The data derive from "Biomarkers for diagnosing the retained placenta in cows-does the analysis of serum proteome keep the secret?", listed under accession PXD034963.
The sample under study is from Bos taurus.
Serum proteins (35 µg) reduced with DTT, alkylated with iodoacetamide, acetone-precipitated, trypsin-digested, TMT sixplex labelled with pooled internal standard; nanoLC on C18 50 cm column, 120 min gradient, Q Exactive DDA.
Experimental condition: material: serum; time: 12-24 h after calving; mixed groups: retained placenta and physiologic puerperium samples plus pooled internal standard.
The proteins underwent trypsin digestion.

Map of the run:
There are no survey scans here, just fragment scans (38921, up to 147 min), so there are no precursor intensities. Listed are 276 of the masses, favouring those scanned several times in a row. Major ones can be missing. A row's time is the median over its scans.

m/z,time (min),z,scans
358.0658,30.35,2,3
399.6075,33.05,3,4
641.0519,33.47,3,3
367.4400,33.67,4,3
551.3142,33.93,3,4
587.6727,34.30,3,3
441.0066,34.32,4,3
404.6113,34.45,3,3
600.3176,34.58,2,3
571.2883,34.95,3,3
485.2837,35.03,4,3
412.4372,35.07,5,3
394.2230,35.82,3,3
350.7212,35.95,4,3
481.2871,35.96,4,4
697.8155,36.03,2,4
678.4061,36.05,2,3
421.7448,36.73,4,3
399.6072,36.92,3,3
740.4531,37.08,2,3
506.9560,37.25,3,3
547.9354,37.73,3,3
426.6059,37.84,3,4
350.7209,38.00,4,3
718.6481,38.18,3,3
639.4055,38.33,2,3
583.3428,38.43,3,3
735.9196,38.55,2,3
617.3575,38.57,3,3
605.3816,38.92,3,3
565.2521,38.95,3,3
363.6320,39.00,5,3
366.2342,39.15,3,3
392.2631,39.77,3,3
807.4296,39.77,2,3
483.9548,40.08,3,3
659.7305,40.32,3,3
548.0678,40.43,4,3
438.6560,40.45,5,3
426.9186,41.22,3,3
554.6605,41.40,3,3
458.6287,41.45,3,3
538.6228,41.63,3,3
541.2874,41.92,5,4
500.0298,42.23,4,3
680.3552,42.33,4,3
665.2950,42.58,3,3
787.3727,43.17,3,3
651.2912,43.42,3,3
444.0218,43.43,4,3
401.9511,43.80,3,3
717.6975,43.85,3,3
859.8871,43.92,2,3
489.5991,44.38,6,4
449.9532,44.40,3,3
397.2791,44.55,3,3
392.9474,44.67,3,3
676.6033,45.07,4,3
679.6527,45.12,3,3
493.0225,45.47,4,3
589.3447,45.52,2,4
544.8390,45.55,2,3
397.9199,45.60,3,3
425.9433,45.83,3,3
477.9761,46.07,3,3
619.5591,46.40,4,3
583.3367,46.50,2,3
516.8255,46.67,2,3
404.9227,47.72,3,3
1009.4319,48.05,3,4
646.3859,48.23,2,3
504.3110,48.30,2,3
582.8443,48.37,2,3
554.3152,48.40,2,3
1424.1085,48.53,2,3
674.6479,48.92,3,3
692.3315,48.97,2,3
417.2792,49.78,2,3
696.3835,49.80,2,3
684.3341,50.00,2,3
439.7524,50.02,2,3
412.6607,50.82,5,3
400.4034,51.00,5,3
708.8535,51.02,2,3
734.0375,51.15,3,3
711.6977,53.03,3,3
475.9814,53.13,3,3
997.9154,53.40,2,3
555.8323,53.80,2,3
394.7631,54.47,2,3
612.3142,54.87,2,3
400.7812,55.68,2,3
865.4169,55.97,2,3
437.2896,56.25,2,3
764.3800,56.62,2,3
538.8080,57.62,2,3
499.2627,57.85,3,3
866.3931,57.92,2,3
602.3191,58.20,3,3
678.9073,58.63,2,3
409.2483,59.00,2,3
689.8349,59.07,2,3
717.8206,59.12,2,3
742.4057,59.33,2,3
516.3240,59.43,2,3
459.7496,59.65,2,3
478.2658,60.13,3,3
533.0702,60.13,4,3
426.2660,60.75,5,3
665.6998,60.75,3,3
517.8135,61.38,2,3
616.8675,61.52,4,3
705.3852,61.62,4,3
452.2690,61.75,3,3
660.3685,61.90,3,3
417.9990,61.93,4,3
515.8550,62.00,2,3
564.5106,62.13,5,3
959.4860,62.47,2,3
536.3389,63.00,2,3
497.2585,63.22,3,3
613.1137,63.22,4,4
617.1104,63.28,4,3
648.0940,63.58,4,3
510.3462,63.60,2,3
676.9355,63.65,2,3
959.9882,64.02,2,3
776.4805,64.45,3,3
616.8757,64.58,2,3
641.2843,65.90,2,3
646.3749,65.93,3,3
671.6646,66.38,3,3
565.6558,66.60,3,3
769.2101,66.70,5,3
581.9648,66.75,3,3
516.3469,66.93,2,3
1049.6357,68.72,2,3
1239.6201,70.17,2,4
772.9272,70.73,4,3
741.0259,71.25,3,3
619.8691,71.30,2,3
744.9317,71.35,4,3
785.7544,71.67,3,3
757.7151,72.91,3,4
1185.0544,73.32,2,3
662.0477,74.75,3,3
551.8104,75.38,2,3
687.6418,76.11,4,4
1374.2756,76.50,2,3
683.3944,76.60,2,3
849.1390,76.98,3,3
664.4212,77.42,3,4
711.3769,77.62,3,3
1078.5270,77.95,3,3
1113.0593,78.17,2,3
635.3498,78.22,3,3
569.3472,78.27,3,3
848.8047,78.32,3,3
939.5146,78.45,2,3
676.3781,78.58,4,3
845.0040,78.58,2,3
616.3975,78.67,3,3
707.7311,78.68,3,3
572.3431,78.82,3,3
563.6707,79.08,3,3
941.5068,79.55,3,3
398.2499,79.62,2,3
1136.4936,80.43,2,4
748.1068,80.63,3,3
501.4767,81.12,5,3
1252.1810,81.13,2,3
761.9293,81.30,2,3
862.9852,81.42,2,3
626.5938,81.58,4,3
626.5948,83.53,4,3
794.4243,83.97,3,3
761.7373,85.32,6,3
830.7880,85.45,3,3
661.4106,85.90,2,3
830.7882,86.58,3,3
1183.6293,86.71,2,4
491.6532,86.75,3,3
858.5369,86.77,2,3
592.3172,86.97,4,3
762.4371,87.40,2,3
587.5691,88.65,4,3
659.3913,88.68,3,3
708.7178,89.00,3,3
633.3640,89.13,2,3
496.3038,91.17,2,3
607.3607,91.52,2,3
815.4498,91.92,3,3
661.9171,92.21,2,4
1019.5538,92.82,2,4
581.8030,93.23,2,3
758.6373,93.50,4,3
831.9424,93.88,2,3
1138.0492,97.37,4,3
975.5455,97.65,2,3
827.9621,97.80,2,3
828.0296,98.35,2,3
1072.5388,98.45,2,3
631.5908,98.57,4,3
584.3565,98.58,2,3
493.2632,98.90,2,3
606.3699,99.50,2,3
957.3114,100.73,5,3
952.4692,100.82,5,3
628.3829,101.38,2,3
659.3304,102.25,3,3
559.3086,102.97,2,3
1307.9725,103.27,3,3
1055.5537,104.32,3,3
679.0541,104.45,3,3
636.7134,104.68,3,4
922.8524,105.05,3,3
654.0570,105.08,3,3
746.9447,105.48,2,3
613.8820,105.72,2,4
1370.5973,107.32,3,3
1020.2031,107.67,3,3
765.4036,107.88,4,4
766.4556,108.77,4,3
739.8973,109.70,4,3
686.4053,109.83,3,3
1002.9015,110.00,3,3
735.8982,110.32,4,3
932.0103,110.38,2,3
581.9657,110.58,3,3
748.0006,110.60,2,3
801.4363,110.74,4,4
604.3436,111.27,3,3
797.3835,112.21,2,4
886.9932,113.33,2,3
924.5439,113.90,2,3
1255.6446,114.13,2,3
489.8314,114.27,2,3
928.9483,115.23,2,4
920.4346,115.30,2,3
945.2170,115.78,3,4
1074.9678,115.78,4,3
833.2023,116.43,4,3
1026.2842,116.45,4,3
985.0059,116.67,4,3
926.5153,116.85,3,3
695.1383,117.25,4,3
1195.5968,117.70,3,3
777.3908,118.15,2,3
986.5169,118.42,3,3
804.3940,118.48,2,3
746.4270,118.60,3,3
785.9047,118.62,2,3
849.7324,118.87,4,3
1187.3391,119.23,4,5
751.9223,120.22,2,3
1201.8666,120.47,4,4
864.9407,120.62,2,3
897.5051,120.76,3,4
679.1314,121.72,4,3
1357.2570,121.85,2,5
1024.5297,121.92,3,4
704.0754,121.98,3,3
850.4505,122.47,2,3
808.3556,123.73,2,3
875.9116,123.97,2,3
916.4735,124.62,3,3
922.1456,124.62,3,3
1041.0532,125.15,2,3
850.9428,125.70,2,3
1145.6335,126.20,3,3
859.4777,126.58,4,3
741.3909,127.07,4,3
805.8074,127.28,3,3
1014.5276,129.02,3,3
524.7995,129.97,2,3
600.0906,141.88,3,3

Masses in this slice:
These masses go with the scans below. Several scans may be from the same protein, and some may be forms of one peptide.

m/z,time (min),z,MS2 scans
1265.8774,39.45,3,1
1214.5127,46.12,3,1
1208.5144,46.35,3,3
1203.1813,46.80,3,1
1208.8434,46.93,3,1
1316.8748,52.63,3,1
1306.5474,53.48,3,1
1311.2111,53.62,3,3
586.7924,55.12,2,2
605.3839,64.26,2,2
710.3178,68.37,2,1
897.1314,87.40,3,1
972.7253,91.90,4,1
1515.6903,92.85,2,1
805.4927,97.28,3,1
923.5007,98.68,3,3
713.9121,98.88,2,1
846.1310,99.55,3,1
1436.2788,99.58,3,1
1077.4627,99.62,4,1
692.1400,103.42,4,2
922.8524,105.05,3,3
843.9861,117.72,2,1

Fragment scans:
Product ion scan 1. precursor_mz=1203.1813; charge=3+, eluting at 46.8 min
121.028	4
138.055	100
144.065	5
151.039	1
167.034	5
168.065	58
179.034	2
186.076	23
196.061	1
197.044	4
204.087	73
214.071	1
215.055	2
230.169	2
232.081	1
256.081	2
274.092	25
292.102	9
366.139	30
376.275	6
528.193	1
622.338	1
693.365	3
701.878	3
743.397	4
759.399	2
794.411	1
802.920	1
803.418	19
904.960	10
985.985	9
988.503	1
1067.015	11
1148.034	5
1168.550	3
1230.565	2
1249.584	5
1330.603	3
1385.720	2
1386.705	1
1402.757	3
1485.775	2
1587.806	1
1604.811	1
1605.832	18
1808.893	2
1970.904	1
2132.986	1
Assignment: [TMT6plex]-N[Glycan:HexNAc4Hex5NeuAc2]ATQHMDK[TMT6plex] 0.90
Protein: Hemopexin (HPX, Q3SZV7)
Peak identities:
138.055: oxonium HexNAc fragment
144.065: oxonium HexNAc fragment
168.065: oxonium HexNAc-2H2O
186.076: oxonium HexNAc-H2O
204.087: oxonium HexNAc
230.169: cleaved tag
274.092: oxonium NeuAc-H2O
292.102: oxonium NeuAc
366.139: oxonium HexHexNAc
376.275: y1
528.193: oxonium Hex2HexNAc
622.338: y3
701.878: Y0++
759.399: y4
803.418: Y1++
904.960: Y2++
985.985: Y3++
988.503: y6
1067.015: Y4++
1148.034: Y5++
1402.757: Y0
1605.832: Y1
1808.893: Y2
2132.986: Y4

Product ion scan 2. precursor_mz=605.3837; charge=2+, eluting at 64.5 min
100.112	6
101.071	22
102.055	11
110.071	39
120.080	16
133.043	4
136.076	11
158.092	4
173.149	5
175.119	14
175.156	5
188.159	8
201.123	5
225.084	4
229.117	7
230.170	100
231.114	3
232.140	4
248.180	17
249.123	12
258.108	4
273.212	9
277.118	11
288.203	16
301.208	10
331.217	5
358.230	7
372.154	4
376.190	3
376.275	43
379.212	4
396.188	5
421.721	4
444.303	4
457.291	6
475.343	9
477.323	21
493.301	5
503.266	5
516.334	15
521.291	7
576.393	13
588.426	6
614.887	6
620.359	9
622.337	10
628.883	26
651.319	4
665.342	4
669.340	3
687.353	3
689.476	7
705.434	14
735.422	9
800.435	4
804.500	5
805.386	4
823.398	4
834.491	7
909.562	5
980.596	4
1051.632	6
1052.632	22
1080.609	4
Assignment: [TMT6plex]-AGYTLVK[TMT6plex] 0.99
Protein: Hemopexin (HPX, Q3SZV7)
Peak identities:
136.076: Imm-Y
230.170: cleaved tag
273.212: a1
301.208: b1
358.230: b2
376.275: y1
475.343: y2
493.301: a3
521.291: b3
588.426: y3
622.337: b4
689.476: y4
735.422: b5
834.491: b6
909.562: y6

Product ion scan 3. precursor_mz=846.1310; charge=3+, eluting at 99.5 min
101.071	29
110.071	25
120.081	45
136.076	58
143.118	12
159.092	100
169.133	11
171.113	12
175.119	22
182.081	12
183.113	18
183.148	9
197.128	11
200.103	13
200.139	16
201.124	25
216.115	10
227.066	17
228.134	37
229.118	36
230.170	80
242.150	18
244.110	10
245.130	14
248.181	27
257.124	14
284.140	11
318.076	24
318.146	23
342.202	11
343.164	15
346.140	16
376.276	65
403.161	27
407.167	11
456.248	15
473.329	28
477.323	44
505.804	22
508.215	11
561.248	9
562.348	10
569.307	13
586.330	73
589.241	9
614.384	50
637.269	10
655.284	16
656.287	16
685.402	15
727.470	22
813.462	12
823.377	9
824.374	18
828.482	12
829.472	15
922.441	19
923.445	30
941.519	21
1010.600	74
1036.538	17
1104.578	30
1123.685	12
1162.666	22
Assignment: LDLNLGAQATWTELPWLHTK[TMT6plex] 0.90
Protein: Hemopexin (HPX, Q3SZV7)
Peak identities:
101.071: Imm-Q
110.071: Imm-H
159.092: Imm-W
201.124: a2
229.118: b2
230.170: cleaved tag
242.150: internal LGA
257.124: internal GAQ
342.202: b3
343.164: internal DLN
376.276: y1
456.248: b4
477.323: y2
505.804: y6++
562.348: y7++
614.384: y3
727.470: y4
1010.600: y6
1123.685: y7

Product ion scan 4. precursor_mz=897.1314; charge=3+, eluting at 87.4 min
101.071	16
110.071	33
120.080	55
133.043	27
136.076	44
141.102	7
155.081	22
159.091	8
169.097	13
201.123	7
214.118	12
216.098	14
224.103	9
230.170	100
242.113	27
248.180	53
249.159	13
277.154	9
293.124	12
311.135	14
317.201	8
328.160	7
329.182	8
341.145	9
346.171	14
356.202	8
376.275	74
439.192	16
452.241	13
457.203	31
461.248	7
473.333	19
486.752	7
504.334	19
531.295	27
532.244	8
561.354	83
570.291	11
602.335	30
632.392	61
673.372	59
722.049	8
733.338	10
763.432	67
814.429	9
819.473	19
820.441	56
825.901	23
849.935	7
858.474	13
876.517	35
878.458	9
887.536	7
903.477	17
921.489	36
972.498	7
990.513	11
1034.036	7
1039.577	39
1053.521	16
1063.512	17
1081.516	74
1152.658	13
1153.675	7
Assignment: [TMT6plex]-SVDAAFTC[Carbamidomethyl]PGSSQLYIMAGQK[TMT6plex] 0.99
Protein: Hemopexin (HPX, Q3SZV7)
Peak identities:
101.071: Imm-Q
120.080: Imm-F
133.043: Imm-C(cam)
136.076: Imm-Y
155.081: internal PG
216.098: internal SQ
224.103: internal PGS-H2O
230.170: cleaved tag
242.113: internal PGS
249.159: internal LY-CO
277.154: internal LY
317.201: b1
329.182: internal SQL
376.275: y1
457.203: internal PGSSQ
504.334: y2
531.295: b3
561.354: y3
570.291: internal PGSSQL
602.335: b4
632.392: y4
673.372: b5
763.432: y5
820.441: b6
876.517: y6
903.477: b7-H2O
921.489: b7
1039.577: y7
1053.521: a8
1063.512: b8-H2O
1081.516: b8
1152.658: y8

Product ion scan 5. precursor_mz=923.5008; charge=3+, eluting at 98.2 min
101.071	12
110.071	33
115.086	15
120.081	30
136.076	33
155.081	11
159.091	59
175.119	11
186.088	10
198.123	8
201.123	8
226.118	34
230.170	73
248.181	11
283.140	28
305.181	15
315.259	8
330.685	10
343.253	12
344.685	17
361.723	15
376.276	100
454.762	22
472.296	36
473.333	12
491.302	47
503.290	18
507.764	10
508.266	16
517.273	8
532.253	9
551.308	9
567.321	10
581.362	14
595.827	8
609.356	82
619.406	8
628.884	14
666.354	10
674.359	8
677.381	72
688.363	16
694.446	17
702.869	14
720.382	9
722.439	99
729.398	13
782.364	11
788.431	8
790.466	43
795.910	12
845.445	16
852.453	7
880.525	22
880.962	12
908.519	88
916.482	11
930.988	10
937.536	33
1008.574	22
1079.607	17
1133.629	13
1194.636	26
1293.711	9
Assignment: [TMT6plex]-IEHLWPQGPSTVDAAFLWDK[TMT6plex] 0.99
Protein: Hemopexin (HPX, Q3SZV7)
Peak identities:
101.071: Imm-Q
110.071: Imm-H
120.081: Imm-F
155.081: internal GP
159.091: Imm-W
186.088: internal QG
198.123: internal PQ-CO
201.123: internal TV
226.118: internal PQ
230.170: cleaved tag
283.140: internal PQG
305.181: b3++
315.259: a1
330.685: y3-NH3++
343.253: b1
361.723: b4++
376.276: y1
454.762: b5++
472.296: b2
491.302: y2
503.290: b6++
567.321: b7++
581.362: a3
595.827: b8++
609.356: b3
677.381: y3
694.446: a4
722.439: b4
790.466: y4
845.445: b13++
880.525: a5
880.962: b14++
908.519: b5
916.482: b15++
930.988: y15++
937.536: y5
1008.574: y6
1079.607: y7
1133.629: b7
1194.636: y8
1293.711: y9

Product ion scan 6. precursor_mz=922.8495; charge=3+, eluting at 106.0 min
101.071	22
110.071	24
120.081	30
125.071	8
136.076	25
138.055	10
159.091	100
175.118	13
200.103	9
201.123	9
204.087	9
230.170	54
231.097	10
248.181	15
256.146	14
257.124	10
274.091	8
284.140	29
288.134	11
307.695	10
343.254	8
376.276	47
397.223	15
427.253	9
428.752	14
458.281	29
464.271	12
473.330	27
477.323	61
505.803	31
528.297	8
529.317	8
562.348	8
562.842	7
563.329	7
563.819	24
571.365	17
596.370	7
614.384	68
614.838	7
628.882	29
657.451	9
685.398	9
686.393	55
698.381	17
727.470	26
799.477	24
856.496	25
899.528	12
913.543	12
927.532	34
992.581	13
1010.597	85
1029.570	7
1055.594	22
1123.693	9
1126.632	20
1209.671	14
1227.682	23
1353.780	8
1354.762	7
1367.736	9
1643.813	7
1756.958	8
Relative to scan 3, the neutral mass is about 230.16 Da heavier. Shared peaks include scan 3's y1, y2, y3, y4, y6, y6++, y7 and y7++. Shifted by that mass: that scan's b4 to 686.393.
Assignment: [TMT6plex]-LDLN[Deamidated]LGAQATWTELPWLHTK[TMT6plex] 0.99
Protein: Hemopexin (HPX, Q3SZV7)
Peak identities:
101.071: Imm-Q
110.071: Imm-H
159.091: Imm-W
200.103: internal AQ
230.170: cleaved tag
231.097: internal TE
256.146: internal PW-CO
257.124: internal GAQ
284.140: internal PW
288.134: internal TW
307.695: y3++
343.254: b1
376.276: y1
397.223: internal LPW
458.281: b2
477.323: y2
505.803: y6++
562.348: y7++
571.365: b3
596.370: y3-H2O
614.384: y3
686.393: b4
727.470: y4
799.477: b5
856.496: b6
913.543: y5
927.532: b7
992.581: y6-H2O
1010.597: y6
1055.594: b8
1123.693: y7
1126.632: b9
1209.671: b10-H2O
1227.682: b10
1353.780: y9

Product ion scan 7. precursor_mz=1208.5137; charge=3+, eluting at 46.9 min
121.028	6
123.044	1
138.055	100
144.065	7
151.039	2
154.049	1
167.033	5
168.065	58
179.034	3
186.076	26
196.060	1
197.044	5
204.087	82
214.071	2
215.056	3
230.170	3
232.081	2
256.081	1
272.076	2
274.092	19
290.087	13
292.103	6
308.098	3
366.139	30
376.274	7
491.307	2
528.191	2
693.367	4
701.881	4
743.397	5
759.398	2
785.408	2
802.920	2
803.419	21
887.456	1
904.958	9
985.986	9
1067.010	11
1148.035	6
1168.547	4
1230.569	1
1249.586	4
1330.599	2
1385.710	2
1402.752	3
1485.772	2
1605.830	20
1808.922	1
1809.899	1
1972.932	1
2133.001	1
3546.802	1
Assignment: [TMT6plex]-N[Glycan:HexNAc4Hex5NeuAc1NeuGc1]ATQHMDK[TMT6plex] 0.90
Protein: Hemopexin (HPX, Q3SZV7)
Peak identities:
138.055: oxonium HexNAc fragment
144.065: oxonium HexNAc fragment
168.065: oxonium HexNAc-2H2O
186.076: oxonium HexNAc-H2O
204.087: oxonium HexNAc
230.170: cleaved tag
274.092: oxonium NeuAc-H2O
290.087: oxonium NeuGc-H2O
292.103: oxonium NeuAc
308.098: oxonium NeuGc
366.139: oxonium HexHexNAc
376.274: y1
491.307: y2
528.191: oxonium Hex2HexNAc
701.881: Y0++
759.398: y4
803.419: Y1++
887.456: y5
904.958: Y2++
985.986: Y3++
1067.010: Y4++
1148.035: Y5++
1402.752: Y0
1605.830: Y1
1808.922: Y2
2133.001: Y4

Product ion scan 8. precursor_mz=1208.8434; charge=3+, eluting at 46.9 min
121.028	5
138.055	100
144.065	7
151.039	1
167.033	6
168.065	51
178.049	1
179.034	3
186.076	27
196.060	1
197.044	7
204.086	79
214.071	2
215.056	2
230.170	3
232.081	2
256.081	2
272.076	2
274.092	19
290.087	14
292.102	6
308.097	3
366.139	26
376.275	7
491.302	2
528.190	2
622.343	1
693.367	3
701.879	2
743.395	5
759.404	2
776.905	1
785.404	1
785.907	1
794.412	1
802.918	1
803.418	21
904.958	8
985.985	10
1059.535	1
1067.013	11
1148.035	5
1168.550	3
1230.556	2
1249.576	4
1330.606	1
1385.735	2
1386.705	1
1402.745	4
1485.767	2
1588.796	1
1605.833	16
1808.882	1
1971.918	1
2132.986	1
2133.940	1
Assignment: [TMT6plex]-N[Glycan:HexNAc4Hex5NeuAc1NeuGc1]ATQHMDK[TMT6plex] selected as M+1 0.90
Protein: Hemopexin (HPX, Q3SZV7)
Peak identities:
138.055: oxonium HexNAc fragment
144.065: oxonium HexNAc fragment
168.065: oxonium HexNAc-2H2O
186.076: oxonium HexNAc-H2O
204.086: oxonium HexNAc
230.170: cleaved tag
274.092: oxonium NeuAc-H2O
290.087: oxonium NeuGc-H2O
292.102: oxonium NeuAc
308.097: oxonium NeuGc
366.139: oxonium HexHexNAc
376.275: y1
491.302: y2
528.190: oxonium Hex2HexNAc
622.343: y3
701.879: Y0++
759.404: y4
803.418: Y1++
904.958: Y2++
985.985: Y3++
1067.013: Y4++
1148.035: Y5++
1402.745: Y0
1605.833: Y1

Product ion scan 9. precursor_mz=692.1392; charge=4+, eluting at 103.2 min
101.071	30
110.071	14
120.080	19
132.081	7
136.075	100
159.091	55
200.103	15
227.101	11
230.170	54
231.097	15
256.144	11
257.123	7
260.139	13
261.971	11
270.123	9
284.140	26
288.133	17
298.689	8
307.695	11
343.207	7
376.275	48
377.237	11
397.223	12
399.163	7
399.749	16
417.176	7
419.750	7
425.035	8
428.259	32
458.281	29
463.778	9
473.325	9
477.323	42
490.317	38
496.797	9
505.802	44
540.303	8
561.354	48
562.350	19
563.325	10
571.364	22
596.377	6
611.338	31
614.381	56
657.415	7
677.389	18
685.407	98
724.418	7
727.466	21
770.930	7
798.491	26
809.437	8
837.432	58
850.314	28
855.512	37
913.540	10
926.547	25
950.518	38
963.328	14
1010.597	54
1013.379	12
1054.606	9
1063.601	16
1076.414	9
Relative to scan 3, this peptide measures about 229.16 Da heavier. Recurring here: scan 3's y1, y2, y3, y4, y6, y6++ and y7++. Shifted by that mass: scan 3's b2 to 458.281, b3 to 571.364, b4 to 685.407.
Assignment: [TMT6plex]-LDLNLGAQATWTELPWLHTK[TMT6plex] 0.99
Protein: Hemopexin (HPX, Q3SZV7)
Peak identities:
101.071: Imm-Q
110.071: Imm-H
159.091: Imm-W
200.103: internal AQ
230.170: cleaved tag
231.097: internal TE
256.144: internal PW-CO
257.123: internal GAQ
260.139: internal TW-CO
270.123: internal TW-H2O
284.140: internal PW
288.133: internal TW
298.689: y3-H2O++
307.695: y3++
376.275: y1
397.223: internal LPW
399.163: internal WTE-H2O
417.176: internal WTE
458.281: b2
477.323: y2
496.797: y6-H2O++
505.802: y6++
562.350: y7++
571.364: b3
596.377: y3-H2O
614.381: y3
657.415: a4
677.389: y9++
685.407: b4
727.466: y4
798.491: b5
855.512: b6
913.540: y5
926.547: b7
1010.597: y6
1054.606: b8

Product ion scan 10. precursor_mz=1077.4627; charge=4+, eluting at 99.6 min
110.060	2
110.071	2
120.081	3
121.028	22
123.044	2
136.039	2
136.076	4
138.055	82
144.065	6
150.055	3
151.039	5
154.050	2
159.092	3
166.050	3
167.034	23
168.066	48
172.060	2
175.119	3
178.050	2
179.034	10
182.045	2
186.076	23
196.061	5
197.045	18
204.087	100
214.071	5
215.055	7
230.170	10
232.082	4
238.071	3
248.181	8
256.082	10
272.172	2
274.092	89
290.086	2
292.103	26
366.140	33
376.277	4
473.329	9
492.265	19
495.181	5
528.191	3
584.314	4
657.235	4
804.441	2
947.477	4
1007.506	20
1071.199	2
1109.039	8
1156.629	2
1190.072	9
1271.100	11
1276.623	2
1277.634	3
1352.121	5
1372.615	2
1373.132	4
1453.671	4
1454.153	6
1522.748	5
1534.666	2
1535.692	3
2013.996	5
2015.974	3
Assignment: [TMT6plex]-FDPVTGEVNSTYPR plus an N-glycan near 2496 Da; its composition is open 0.90
Protein: Hemopexin (HPX, Q3SZV7)
Peak identities:
120.081: Imm-F
136.076: Imm-Y
138.055: oxonium HexNAc fragment
144.065: oxonium HexNAc fragment
168.066: oxonium HexNAc-2H2O
175.119: y1
186.076: oxonium HexNAc-H2O
204.087: oxonium HexNAc
230.170: cleaved tag
272.172: y2
274.092: oxonium NeuAc-H2O
292.103: oxonium NeuAc
366.140: oxonium HexHexNAc
492.265: b2
528.191: oxonium Hex2HexNAc
657.235: oxonium HexHexNAcNeuAc
1007.506: Y1++
1109.039: Y2++
1190.072: Y3++
1271.100: Y4++
1352.121: Y5++
1522.748: b12-NH3
2013.996: Y1

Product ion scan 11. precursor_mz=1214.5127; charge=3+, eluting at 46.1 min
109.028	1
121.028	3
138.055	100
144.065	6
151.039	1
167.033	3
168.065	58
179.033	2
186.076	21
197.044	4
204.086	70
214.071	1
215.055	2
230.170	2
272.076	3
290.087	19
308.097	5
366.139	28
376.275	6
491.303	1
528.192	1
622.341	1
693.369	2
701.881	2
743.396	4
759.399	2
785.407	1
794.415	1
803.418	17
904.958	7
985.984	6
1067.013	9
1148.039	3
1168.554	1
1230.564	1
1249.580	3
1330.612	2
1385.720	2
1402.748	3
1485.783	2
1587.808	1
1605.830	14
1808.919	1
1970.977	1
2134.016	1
Assignment: [TMT6plex]-N[Glycan:HexNAc4Hex5NeuGc2]ATQHMDK[TMT6plex] selected as M+2 0.90
Protein: Hemopexin (HPX, Q3SZV7)
Peak identities:
138.055: oxonium HexNAc fragment
144.065: oxonium HexNAc fragment
168.065: oxonium HexNAc-2H2O
186.076: oxonium HexNAc-H2O
204.086: oxonium HexNAc
230.170: cleaved tag
290.087: oxonium NeuGc-H2O
308.097: oxonium NeuGc
366.139: oxonium HexHexNAc
376.275: y1
491.303: y2
528.192: oxonium Hex2HexNAc
622.341: y3
701.881: Y0++
759.399: y4
803.418: Y1++
904.958: Y2++
985.984: Y3++
1067.013: Y4++
1148.039: Y5++
1402.748: Y0
1605.830: Y1
1808.919: Y2
1970.977: Y3

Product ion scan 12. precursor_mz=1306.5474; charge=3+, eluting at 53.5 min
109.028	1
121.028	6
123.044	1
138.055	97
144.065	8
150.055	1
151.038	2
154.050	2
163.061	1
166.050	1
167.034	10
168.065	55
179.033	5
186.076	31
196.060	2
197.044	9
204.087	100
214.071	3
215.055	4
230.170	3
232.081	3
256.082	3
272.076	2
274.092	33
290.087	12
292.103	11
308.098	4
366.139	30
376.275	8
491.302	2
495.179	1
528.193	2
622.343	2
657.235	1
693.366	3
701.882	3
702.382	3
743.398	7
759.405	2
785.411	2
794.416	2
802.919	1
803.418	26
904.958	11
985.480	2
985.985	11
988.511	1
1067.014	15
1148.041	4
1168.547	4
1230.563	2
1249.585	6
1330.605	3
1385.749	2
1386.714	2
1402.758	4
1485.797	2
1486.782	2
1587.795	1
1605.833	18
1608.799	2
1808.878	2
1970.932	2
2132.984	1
Assignment: [TMT6plex]-NATQHMDK[TMT6plex] plus an N-glycan near 2515 Da; its composition is open 0.90
Protein: Hemopexin (HPX, Q3SZV7)
Peak identities:
138.055: oxonium HexNAc fragment
144.065: oxonium HexNAc fragment
168.065: oxonium HexNAc-2H2O
186.076: oxonium HexNAc-H2O
204.087: oxonium HexNAc
230.170: cleaved tag
366.139: oxonium HexHexNAc
376.275: y1
491.302: y2
528.193: oxonium Hex2HexNAc
622.343: y3
701.882: Y0++
702.382: Y0++ 13C
759.405: y4
803.418: Y1++
904.958: Y2++
985.985: Y3++
988.511: y6
1067.014: Y4++
1148.041: Y5++
1402.758: Y0
1605.833: Y1

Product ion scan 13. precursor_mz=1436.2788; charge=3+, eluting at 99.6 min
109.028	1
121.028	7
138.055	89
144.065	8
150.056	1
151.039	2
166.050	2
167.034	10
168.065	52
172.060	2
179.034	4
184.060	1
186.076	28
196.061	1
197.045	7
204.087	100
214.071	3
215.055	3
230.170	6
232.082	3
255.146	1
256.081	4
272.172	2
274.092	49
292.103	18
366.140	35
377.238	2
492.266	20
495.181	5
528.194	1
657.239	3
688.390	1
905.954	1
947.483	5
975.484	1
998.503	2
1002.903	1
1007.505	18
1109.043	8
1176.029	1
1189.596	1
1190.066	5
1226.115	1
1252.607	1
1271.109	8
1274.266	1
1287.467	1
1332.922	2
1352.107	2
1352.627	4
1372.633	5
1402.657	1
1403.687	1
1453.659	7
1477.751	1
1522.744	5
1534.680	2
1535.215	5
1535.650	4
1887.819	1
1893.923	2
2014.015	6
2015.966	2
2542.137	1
Assignment: [TMT6plex]-FDPVTGEVNSTYPR plus an N-glycan near 2496 Da; its composition is open 0.90
Protein: Hemopexin (HPX, Q3SZV7)
Peak identities:
138.055: oxonium HexNAc fragment
144.065: oxonium HexNAc fragment
168.065: oxonium HexNAc-2H2O
186.076: oxonium HexNAc-H2O
204.087: oxonium HexNAc
230.170: cleaved tag
255.146: y2-NH3
272.172: y2
274.092: oxonium NeuAc-H2O
292.103: oxonium NeuAc
366.140: oxonium HexHexNAc
377.238: b1
492.266: b2
528.194: oxonium Hex2HexNAc
657.239: oxonium HexHexNAcNeuAc
688.390: b4
905.954: Y0++
975.484: b7
1007.505: Y1++
1109.043: Y2++
1190.066: Y3++
1271.109: Y4++
1352.107: Y5++
1522.744: b12-NH3
2014.015: Y1

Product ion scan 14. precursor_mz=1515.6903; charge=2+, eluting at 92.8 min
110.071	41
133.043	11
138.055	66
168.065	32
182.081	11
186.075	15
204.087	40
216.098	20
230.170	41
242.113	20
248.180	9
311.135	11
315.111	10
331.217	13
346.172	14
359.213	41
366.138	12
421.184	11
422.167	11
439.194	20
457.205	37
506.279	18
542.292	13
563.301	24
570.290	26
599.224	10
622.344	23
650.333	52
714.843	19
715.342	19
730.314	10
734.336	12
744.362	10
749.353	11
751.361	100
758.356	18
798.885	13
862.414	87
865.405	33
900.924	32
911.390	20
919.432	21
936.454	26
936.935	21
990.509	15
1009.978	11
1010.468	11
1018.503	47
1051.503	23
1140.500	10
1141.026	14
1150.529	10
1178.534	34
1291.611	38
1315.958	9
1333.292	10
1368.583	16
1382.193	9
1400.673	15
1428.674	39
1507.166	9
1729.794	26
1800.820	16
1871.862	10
Assignment: [TMT6plex]-EFGSPDGVC[Carbamidomethyl]LHSVDAAFTC[Carbamidomethyl]PGSSQLY 0.99
Protein: Hemopexin (HPX, Q3SZV7)
Peak identities:
110.071: Imm-H
133.043: Imm-C(cam)
182.081: y1
216.098: internal SQ
230.170: cleaved tag
242.113: internal GSP
315.111: internal C[Carbamidomethyl]PG
331.217: a1
359.213: b1
439.194: internal HSVD
457.205: internal PGSSQ
506.279: b2
563.301: b3
570.290: internal PGSSQL
650.333: b4
734.336: y7-NH3
751.361: y7
798.885: b13-H2O++
862.414: b6
865.405: b14++
900.924: b15++
911.390: y8
919.432: b7
990.509: a8
1009.978: b17++
1018.503: b8
1051.503: b18-H2O++
1178.534: b9
1291.611: b10
1400.673: a11
1428.674: b11
1507.166: p-NH3++
1729.794: b14
1800.820: b15
1871.862: b16

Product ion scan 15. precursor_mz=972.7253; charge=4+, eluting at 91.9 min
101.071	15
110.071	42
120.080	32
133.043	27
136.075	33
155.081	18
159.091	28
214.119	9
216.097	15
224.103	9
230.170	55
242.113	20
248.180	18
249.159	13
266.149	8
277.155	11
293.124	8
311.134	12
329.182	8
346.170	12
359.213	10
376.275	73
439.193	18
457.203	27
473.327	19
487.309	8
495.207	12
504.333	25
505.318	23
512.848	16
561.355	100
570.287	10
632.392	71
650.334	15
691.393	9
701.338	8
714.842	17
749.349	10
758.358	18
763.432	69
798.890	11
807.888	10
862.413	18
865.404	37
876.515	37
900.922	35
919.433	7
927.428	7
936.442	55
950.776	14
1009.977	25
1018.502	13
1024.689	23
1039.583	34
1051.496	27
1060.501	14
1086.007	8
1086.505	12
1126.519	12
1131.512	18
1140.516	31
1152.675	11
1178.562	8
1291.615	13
Compared with scan 14, the neutral mass is about 857.51 Da heavier. Recurring here: that scan's b4, b6, b7, b8, b10, b14++, b15++ and b17++. Moved by the same mass: that scan's y1 to 1039.583 (y7 here).
Assignment: [TMT6plex]-EFGSPDGVC[Carbamidomethyl]LHSVDAAFTC[Carbamidomethyl]PGSSQLYIMAGQK[TMT6plex] 0.99
Protein: Hemopexin (HPX, Q3SZV7)
Peak identities:
101.071: Imm-Q
110.071: Imm-H
120.080: Imm-F
133.043: Imm-C(cam)
136.075: Imm-Y
155.081: internal PG
216.097: internal SQ
224.103: internal GSP-H2O
230.170: cleaved tag
242.113: internal GSP
249.159: internal LY-CO
277.155: internal LY
329.182: internal SQL
359.213: b1
376.275: y1
439.193: internal HSVD
457.203: internal PGSSQ
487.309: y2-NH3
504.333: y2
561.355: y3
570.287: internal PGSSQL
632.392: y4
650.334: b4
714.842: b11++
749.349: b12-H2O++
758.358: b12++
763.432: y5
798.890: b13-H2O++
807.888: b13++
862.413: b6
865.404: b14++
876.515: y6
900.922: b15++
919.433: b7
927.428: b16-H2O++
936.442: b16++
1009.977: b17++
1018.502: b8
1039.583: y7
1051.496: b18-H2O++
1060.501: b18++
1131.512: b19-H2O++
1140.516: b19++
1291.615: b10

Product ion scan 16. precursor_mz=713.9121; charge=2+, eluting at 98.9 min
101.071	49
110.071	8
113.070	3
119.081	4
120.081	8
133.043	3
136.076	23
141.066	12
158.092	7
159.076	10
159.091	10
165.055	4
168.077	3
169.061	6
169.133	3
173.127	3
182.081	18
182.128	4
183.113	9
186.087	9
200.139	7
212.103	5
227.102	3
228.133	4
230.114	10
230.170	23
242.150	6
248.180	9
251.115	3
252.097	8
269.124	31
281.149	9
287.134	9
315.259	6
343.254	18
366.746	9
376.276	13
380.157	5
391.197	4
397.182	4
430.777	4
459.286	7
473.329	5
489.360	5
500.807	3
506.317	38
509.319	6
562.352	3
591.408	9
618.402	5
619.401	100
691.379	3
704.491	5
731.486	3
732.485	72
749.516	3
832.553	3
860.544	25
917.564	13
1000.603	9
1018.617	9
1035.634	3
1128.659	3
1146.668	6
Assignment: [TMT6plex]-LYLIQGTQVY 0.99
Protein: Hemopexin (HPX, Q3SZV7)
Peak identities:
101.071: Imm-Q
136.076: Imm-Y
141.066: internal GT-H2O
158.092: internal QG-CO
159.076: internal GT
182.081: y1
186.087: internal QG
200.139: internal QV-CO
212.103: internal TQ-H2O
228.133: internal QV
230.114: internal TQ
230.170: cleaved tag
242.150: internal IQ
269.124: internal QGT-H2O
281.149: y2
287.134: internal QGT
315.259: a1
343.254: b1
391.197: y3-H2O
506.317: b2
591.408: a3
619.401: b3
704.491: a4
732.485: b4
832.553: a5
860.544: b5
917.564: b6
1000.603: b7-H2O
1018.617: b7
1128.659: b8-H2O
1146.668: b8

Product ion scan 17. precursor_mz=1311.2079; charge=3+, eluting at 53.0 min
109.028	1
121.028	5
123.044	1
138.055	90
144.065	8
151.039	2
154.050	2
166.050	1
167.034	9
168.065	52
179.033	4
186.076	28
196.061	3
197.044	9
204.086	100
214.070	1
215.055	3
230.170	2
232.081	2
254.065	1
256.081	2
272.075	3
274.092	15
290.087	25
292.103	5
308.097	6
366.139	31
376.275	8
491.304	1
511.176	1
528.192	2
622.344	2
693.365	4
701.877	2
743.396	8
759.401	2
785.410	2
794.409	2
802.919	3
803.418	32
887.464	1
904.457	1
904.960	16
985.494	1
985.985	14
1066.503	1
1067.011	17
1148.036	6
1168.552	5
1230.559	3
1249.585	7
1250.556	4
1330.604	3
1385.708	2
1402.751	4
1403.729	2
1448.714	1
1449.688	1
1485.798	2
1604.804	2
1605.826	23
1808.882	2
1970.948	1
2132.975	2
Assignment: [TMT6plex]-N[Glycan:HexNAc4Hex5NeuAc1NeuGc2]ATQHMDK[TMT6plex] selected as M+1 0.90
Protein: Hemopexin (HPX, Q3SZV7)
Peak identities:
138.055: oxonium HexNAc fragment
144.065: oxonium HexNAc fragment
168.065: oxonium HexNAc-2H2O
186.076: oxonium HexNAc-H2O
204.086: oxonium HexNAc
230.170: cleaved tag
274.092: oxonium NeuAc-H2O
290.087: oxonium NeuGc-H2O
292.103: oxonium NeuAc
308.097: oxonium NeuGc
366.139: oxonium HexHexNAc
376.275: y1
491.304: y2
528.192: oxonium Hex2HexNAc
622.344: y3
701.877: Y0++
759.401: y4
803.418: Y1++
887.464: y5
904.960: Y2++
985.985: Y3++
1067.011: Y4++
1148.036: Y5++
1402.751: Y0
1605.826: Y1
1970.948: Y3

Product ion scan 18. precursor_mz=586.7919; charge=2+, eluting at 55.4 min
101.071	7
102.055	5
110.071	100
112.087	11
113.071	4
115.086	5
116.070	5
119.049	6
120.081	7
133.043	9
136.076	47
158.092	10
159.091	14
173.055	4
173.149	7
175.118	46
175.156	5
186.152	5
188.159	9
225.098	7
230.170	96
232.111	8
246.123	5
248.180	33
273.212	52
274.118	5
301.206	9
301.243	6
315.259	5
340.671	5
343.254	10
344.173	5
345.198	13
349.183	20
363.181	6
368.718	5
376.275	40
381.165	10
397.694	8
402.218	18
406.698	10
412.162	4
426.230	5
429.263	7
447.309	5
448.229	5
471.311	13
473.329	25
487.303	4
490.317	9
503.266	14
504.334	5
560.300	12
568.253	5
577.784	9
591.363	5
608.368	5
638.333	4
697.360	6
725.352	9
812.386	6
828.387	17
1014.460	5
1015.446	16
Assignment: [TMT6plex]-DGWHSWR 0.95
Protein: Hemopexin (HPX, Q3SZV7)
Peak identities:
110.071: Imm-H
112.087: Imm-R-NH3
158.092: y1-NH3
159.091: Imm-W
175.118: y1
230.170: cleaved tag
344.173: y2-NH3
345.198: b1
363.181: b4++
381.165: internal GWH
397.694: b5-H2O++
402.218: b2
406.698: b5++
448.229: y3
560.300: a3
577.784: p-H2O++
697.360: a4
725.352: b4
812.386: b5
828.387: y6

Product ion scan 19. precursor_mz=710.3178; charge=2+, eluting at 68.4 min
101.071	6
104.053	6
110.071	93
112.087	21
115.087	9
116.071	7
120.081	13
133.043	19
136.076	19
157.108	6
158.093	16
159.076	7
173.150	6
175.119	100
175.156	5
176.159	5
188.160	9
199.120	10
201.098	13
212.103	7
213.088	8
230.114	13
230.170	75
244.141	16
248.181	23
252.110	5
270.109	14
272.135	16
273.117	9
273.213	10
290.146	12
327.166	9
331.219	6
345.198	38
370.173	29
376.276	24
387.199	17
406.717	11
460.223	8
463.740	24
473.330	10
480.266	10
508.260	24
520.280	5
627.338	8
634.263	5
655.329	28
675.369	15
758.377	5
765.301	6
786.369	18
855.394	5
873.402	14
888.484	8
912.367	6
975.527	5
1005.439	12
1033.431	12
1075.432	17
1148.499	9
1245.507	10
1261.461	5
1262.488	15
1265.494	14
Assignment: [TMT6plex]-DYFMSC[Carbamidomethyl]PN[Deamidated]R 0.99
Protein: Hemopexin (HPX, Q3SZV7)
Peak identities:
104.053: Imm-M
112.087: Imm-R-NH3
120.081: Imm-F
133.043: Imm-C(cam)
136.076: Imm-Y
157.108: y1-H2O
158.093: y1-NH3
175.119: y1
213.088: internal PN[Deamidated]
230.170: cleaved tag
272.135: y2-H2O
273.117: y2-NH3
290.146: y2
345.198: b1
370.173: y3-NH3
387.199: y3
480.266: a2
508.260: b2
627.338: a3
634.263: y5
655.329: b3
758.377: a4
765.301: y6
786.369: b4
855.394: b5-H2O
873.402: b5
912.367: y7
1005.439: a6
1033.431: b6
1075.432: y8
1245.507: b8

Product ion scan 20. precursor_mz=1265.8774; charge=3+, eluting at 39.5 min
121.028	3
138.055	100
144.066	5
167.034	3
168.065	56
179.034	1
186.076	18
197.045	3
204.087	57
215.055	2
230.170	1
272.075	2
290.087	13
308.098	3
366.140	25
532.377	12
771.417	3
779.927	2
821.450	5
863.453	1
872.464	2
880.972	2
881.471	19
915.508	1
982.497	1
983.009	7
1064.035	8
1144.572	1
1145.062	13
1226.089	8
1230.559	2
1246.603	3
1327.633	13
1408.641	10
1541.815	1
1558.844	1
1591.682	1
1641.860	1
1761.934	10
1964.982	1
Assignment: [TMT6plex]-N[Glycan:HexNAc4Hex5NeuGc2]ATQHMDK[TMT6plex]R 0.90
Protein: Hemopexin (HPX, Q3SZV7)
Peak identities:
138.055: oxonium HexNAc fragment
144.066: oxonium HexNAc fragment
168.065: oxonium HexNAc-2H2O
186.076: oxonium HexNAc-H2O
204.087: oxonium HexNAc
230.170: cleaved tag
290.087: oxonium NeuGc-H2O
308.098: oxonium NeuGc
366.140: oxonium HexHexNAc
532.377: y2
779.927: Y0++
881.471: Y1++
915.508: y5
983.009: Y2++
1064.035: Y3++
1145.062: Y4++
1226.089: Y5++
1558.844: Y0
1761.934: Y1
1964.982: Y2

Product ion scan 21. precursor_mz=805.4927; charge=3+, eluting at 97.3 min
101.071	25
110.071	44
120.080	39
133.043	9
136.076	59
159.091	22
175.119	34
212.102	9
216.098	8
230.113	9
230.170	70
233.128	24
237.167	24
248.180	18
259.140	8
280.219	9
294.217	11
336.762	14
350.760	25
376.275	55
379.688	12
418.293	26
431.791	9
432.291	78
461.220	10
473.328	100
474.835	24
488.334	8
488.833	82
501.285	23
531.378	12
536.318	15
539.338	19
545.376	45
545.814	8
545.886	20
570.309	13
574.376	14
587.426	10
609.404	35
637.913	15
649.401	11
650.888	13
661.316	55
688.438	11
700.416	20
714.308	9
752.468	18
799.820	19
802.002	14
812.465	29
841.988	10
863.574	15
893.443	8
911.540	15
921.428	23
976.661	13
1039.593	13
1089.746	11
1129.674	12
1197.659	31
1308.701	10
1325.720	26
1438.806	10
Assignment: [TMT6plex]-K[TMT6plex]LYLIQGTQVYIFLTR 0.99
Protein: Hemopexin (HPX, Q3SZV7)
Peak identities:
101.071: Imm-Q
120.080: Imm-F
136.076: Imm-Y
175.119: y1
212.102: internal TQ-H2O
230.113: internal TQ
230.170: cleaved tag
259.140: y2-NH3
294.217: b1++
350.760: b2++
432.291: b3++
488.833: b4++
536.318: y4
545.376: b5++
587.426: b1
609.404: b6++
637.913: b7++
649.401: y5
688.438: b8++
752.468: b9++
799.820: p-NH3+++
802.002: b10++
812.465: y6
863.574: b3
911.540: y7
976.661: b4
1039.593: y8
1089.746: b5
1197.659: y10
1308.701: y11-NH3
1325.720: y11
1438.806: y12

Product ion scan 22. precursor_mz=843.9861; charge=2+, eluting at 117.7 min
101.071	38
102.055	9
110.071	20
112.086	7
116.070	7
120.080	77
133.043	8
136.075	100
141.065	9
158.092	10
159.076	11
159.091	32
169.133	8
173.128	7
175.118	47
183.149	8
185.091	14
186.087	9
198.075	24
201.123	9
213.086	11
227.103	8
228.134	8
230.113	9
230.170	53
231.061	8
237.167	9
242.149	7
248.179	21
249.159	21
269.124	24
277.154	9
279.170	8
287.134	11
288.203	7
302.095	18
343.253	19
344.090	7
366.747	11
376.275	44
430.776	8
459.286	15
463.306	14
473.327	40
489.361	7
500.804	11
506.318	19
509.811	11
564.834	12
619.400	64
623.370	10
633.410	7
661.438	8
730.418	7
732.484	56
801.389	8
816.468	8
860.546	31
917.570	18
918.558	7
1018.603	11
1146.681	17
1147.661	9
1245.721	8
Compared with scan 16, the neutral mass is about 260.15 Da heavier. Shared peaks include that scan's b1, b2, b3, b4, b5, b6, b7 and b8.
Assignment: [TMT6plex]-LYLIQGTQVYIF 0.99
Protein: Hemopexin (HPX, Q3SZV7)
Peak identities:
101.071: Imm-Q
120.080: Imm-F
136.075: Imm-Y
230.170: cleaved tag
269.124: internal QGT-H2O
279.170: y2
287.134: internal QGT
343.253: b1
506.318: b2
619.400: b3
732.484: b4
860.546: b5
917.570: b6
1018.603: b7
1146.681: b8
1245.721: b9

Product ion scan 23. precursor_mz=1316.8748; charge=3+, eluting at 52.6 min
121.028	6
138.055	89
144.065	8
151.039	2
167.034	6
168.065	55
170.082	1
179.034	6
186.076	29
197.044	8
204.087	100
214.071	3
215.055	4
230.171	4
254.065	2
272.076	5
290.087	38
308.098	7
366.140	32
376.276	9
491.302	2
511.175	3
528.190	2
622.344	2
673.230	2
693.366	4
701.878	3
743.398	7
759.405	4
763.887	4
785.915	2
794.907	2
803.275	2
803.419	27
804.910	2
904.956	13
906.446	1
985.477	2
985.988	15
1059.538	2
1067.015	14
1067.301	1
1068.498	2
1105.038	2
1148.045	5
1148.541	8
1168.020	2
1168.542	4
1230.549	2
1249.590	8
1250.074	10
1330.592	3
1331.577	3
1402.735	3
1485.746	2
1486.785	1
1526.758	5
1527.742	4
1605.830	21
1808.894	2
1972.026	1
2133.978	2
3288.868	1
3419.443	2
Assignment: [TMT6plex]-N[Glycan:HexNAc4Hex5NeuGc3]ATQHMDK[TMT6plex] selected as M+2 0.90
Protein: Hemopexin (HPX, Q3SZV7)
Peak identities:
138.055: oxonium HexNAc fragment
144.065: oxonium HexNAc fragment
168.065: oxonium HexNAc-2H2O
186.076: oxonium HexNAc-H2O
204.087: oxonium HexNAc
230.171: cleaved tag
290.087: oxonium NeuGc-H2O
308.098: oxonium NeuGc
366.140: oxonium HexHexNAc
376.276: y1
491.302: y2
528.190: oxonium Hex2HexNAc
622.344: y3
701.878: Y0++
759.405: y4
803.419: Y1++
904.956: Y2++
985.988: Y3++
1059.538: y7
1067.015: Y4++
1148.045: Y5++
1148.541: Y5++ 13C
1402.735: Y0
1605.830: Y1
1808.894: Y2

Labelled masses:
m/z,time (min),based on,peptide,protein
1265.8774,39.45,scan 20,[TMT6plex]-N[Glycan:HexNAc4Hex5NeuGc2]ATQHMDK[TMT6plex]R,HPX
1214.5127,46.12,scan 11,[TMT6plex]-N[Glycan:HexNAc4Hex5NeuGc2]ATQHMDK[TMT6plex] selected as M+2,HPX
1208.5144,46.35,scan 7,[TMT6plex]-N[Glycan:HexNAc4Hex5NeuAc1NeuGc1]ATQHMDK[TMT6plex],HPX
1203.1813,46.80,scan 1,[TMT6plex]-N[Glycan:HexNAc4Hex5NeuAc2]ATQHMDK[TMT6plex],HPX
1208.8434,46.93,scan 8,[TMT6plex]-N[Glycan:HexNAc4Hex5NeuAc1NeuGc1]ATQHMDK[TMT6plex] selected as M+1,HPX
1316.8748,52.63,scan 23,[TMT6plex]-N[Glycan:HexNAc4Hex5NeuGc3]ATQHMDK[TMT6plex] selected as M+2,HPX
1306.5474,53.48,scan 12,[TMT6plex]-NATQHMDK[TMT6plex] plus an N-glycan near 2515 Da; its composition is open,HPX
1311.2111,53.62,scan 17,[TMT6plex]-N[Glycan:HexNAc4Hex5NeuAc1NeuGc2]ATQHMDK[TMT6plex] selected as M+1,HPX
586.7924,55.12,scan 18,[TMT6plex]-DGWHSWR,HPX
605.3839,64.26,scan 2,[TMT6plex]-AGYTLVK[TMT6plex],HPX
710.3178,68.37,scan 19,[TMT6plex]-DYFMSC[Carbamidomethyl]PN[Deamidated]R,HPX
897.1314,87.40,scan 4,[TMT6plex]-SVDAAFTC[Carbamidomethyl]PGSSQLYIMAGQK[TMT6plex],HPX
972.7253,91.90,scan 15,[TMT6plex]-EFGSPDGVC[Carbamidomethyl]LHSVDAAFTC[Carbamidomethyl]PGSSQLYIMAGQK[TMT6plex],HPX
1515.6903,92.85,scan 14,[TMT6plex]-EFGSPDGVC[Carbamidomethyl]LHSVDAAFTC[Carbamidomethyl]PGSSQLY,HPX
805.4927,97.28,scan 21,[TMT6plex]-K[TMT6plex]LYLIQGTQVYIFLTR,HPX
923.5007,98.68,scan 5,[TMT6plex]-IEHLWPQGPSTVDAAFLWDK[TMT6plex],HPX
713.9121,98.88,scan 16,[TMT6plex]-LYLIQGTQVY,HPX
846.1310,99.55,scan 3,LDLNLGAQATWTELPWLHTK[TMT6plex],HPX
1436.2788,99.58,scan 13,[TMT6plex]-FDPVTGEVNSTYPR plus an N-glycan near 2496 Da; its composition is open,HPX
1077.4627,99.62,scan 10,[TMT6plex]-FDPVTGEVNSTYPR plus an N-glycan near 2496 Da; its composition is open,HPX
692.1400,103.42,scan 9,[TMT6plex]-LDLNLGAQATWTELPWLHTK[TMT6plex],HPX
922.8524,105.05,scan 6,[TMT6plex]-LDLN[Deamidated]LGAQATWTELPWLHTK[TMT6plex],HPX
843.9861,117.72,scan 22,[TMT6plex]-LYLIQGTQVYIF,HPX

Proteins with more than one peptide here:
- Scans 1, 2, 3, 4, 5, 6, 7, 8, 9, 10, 11, 12, 13, 14, 15, 16, 17, 18, 19, 20, 21, 22 and 23: 14 peptides of Hemopexin (HPX, Q3SZV7). These scans cover residues 210-223, 227-235, 241-249, 283-332, 341-372 and 376-395 of its 459 residues.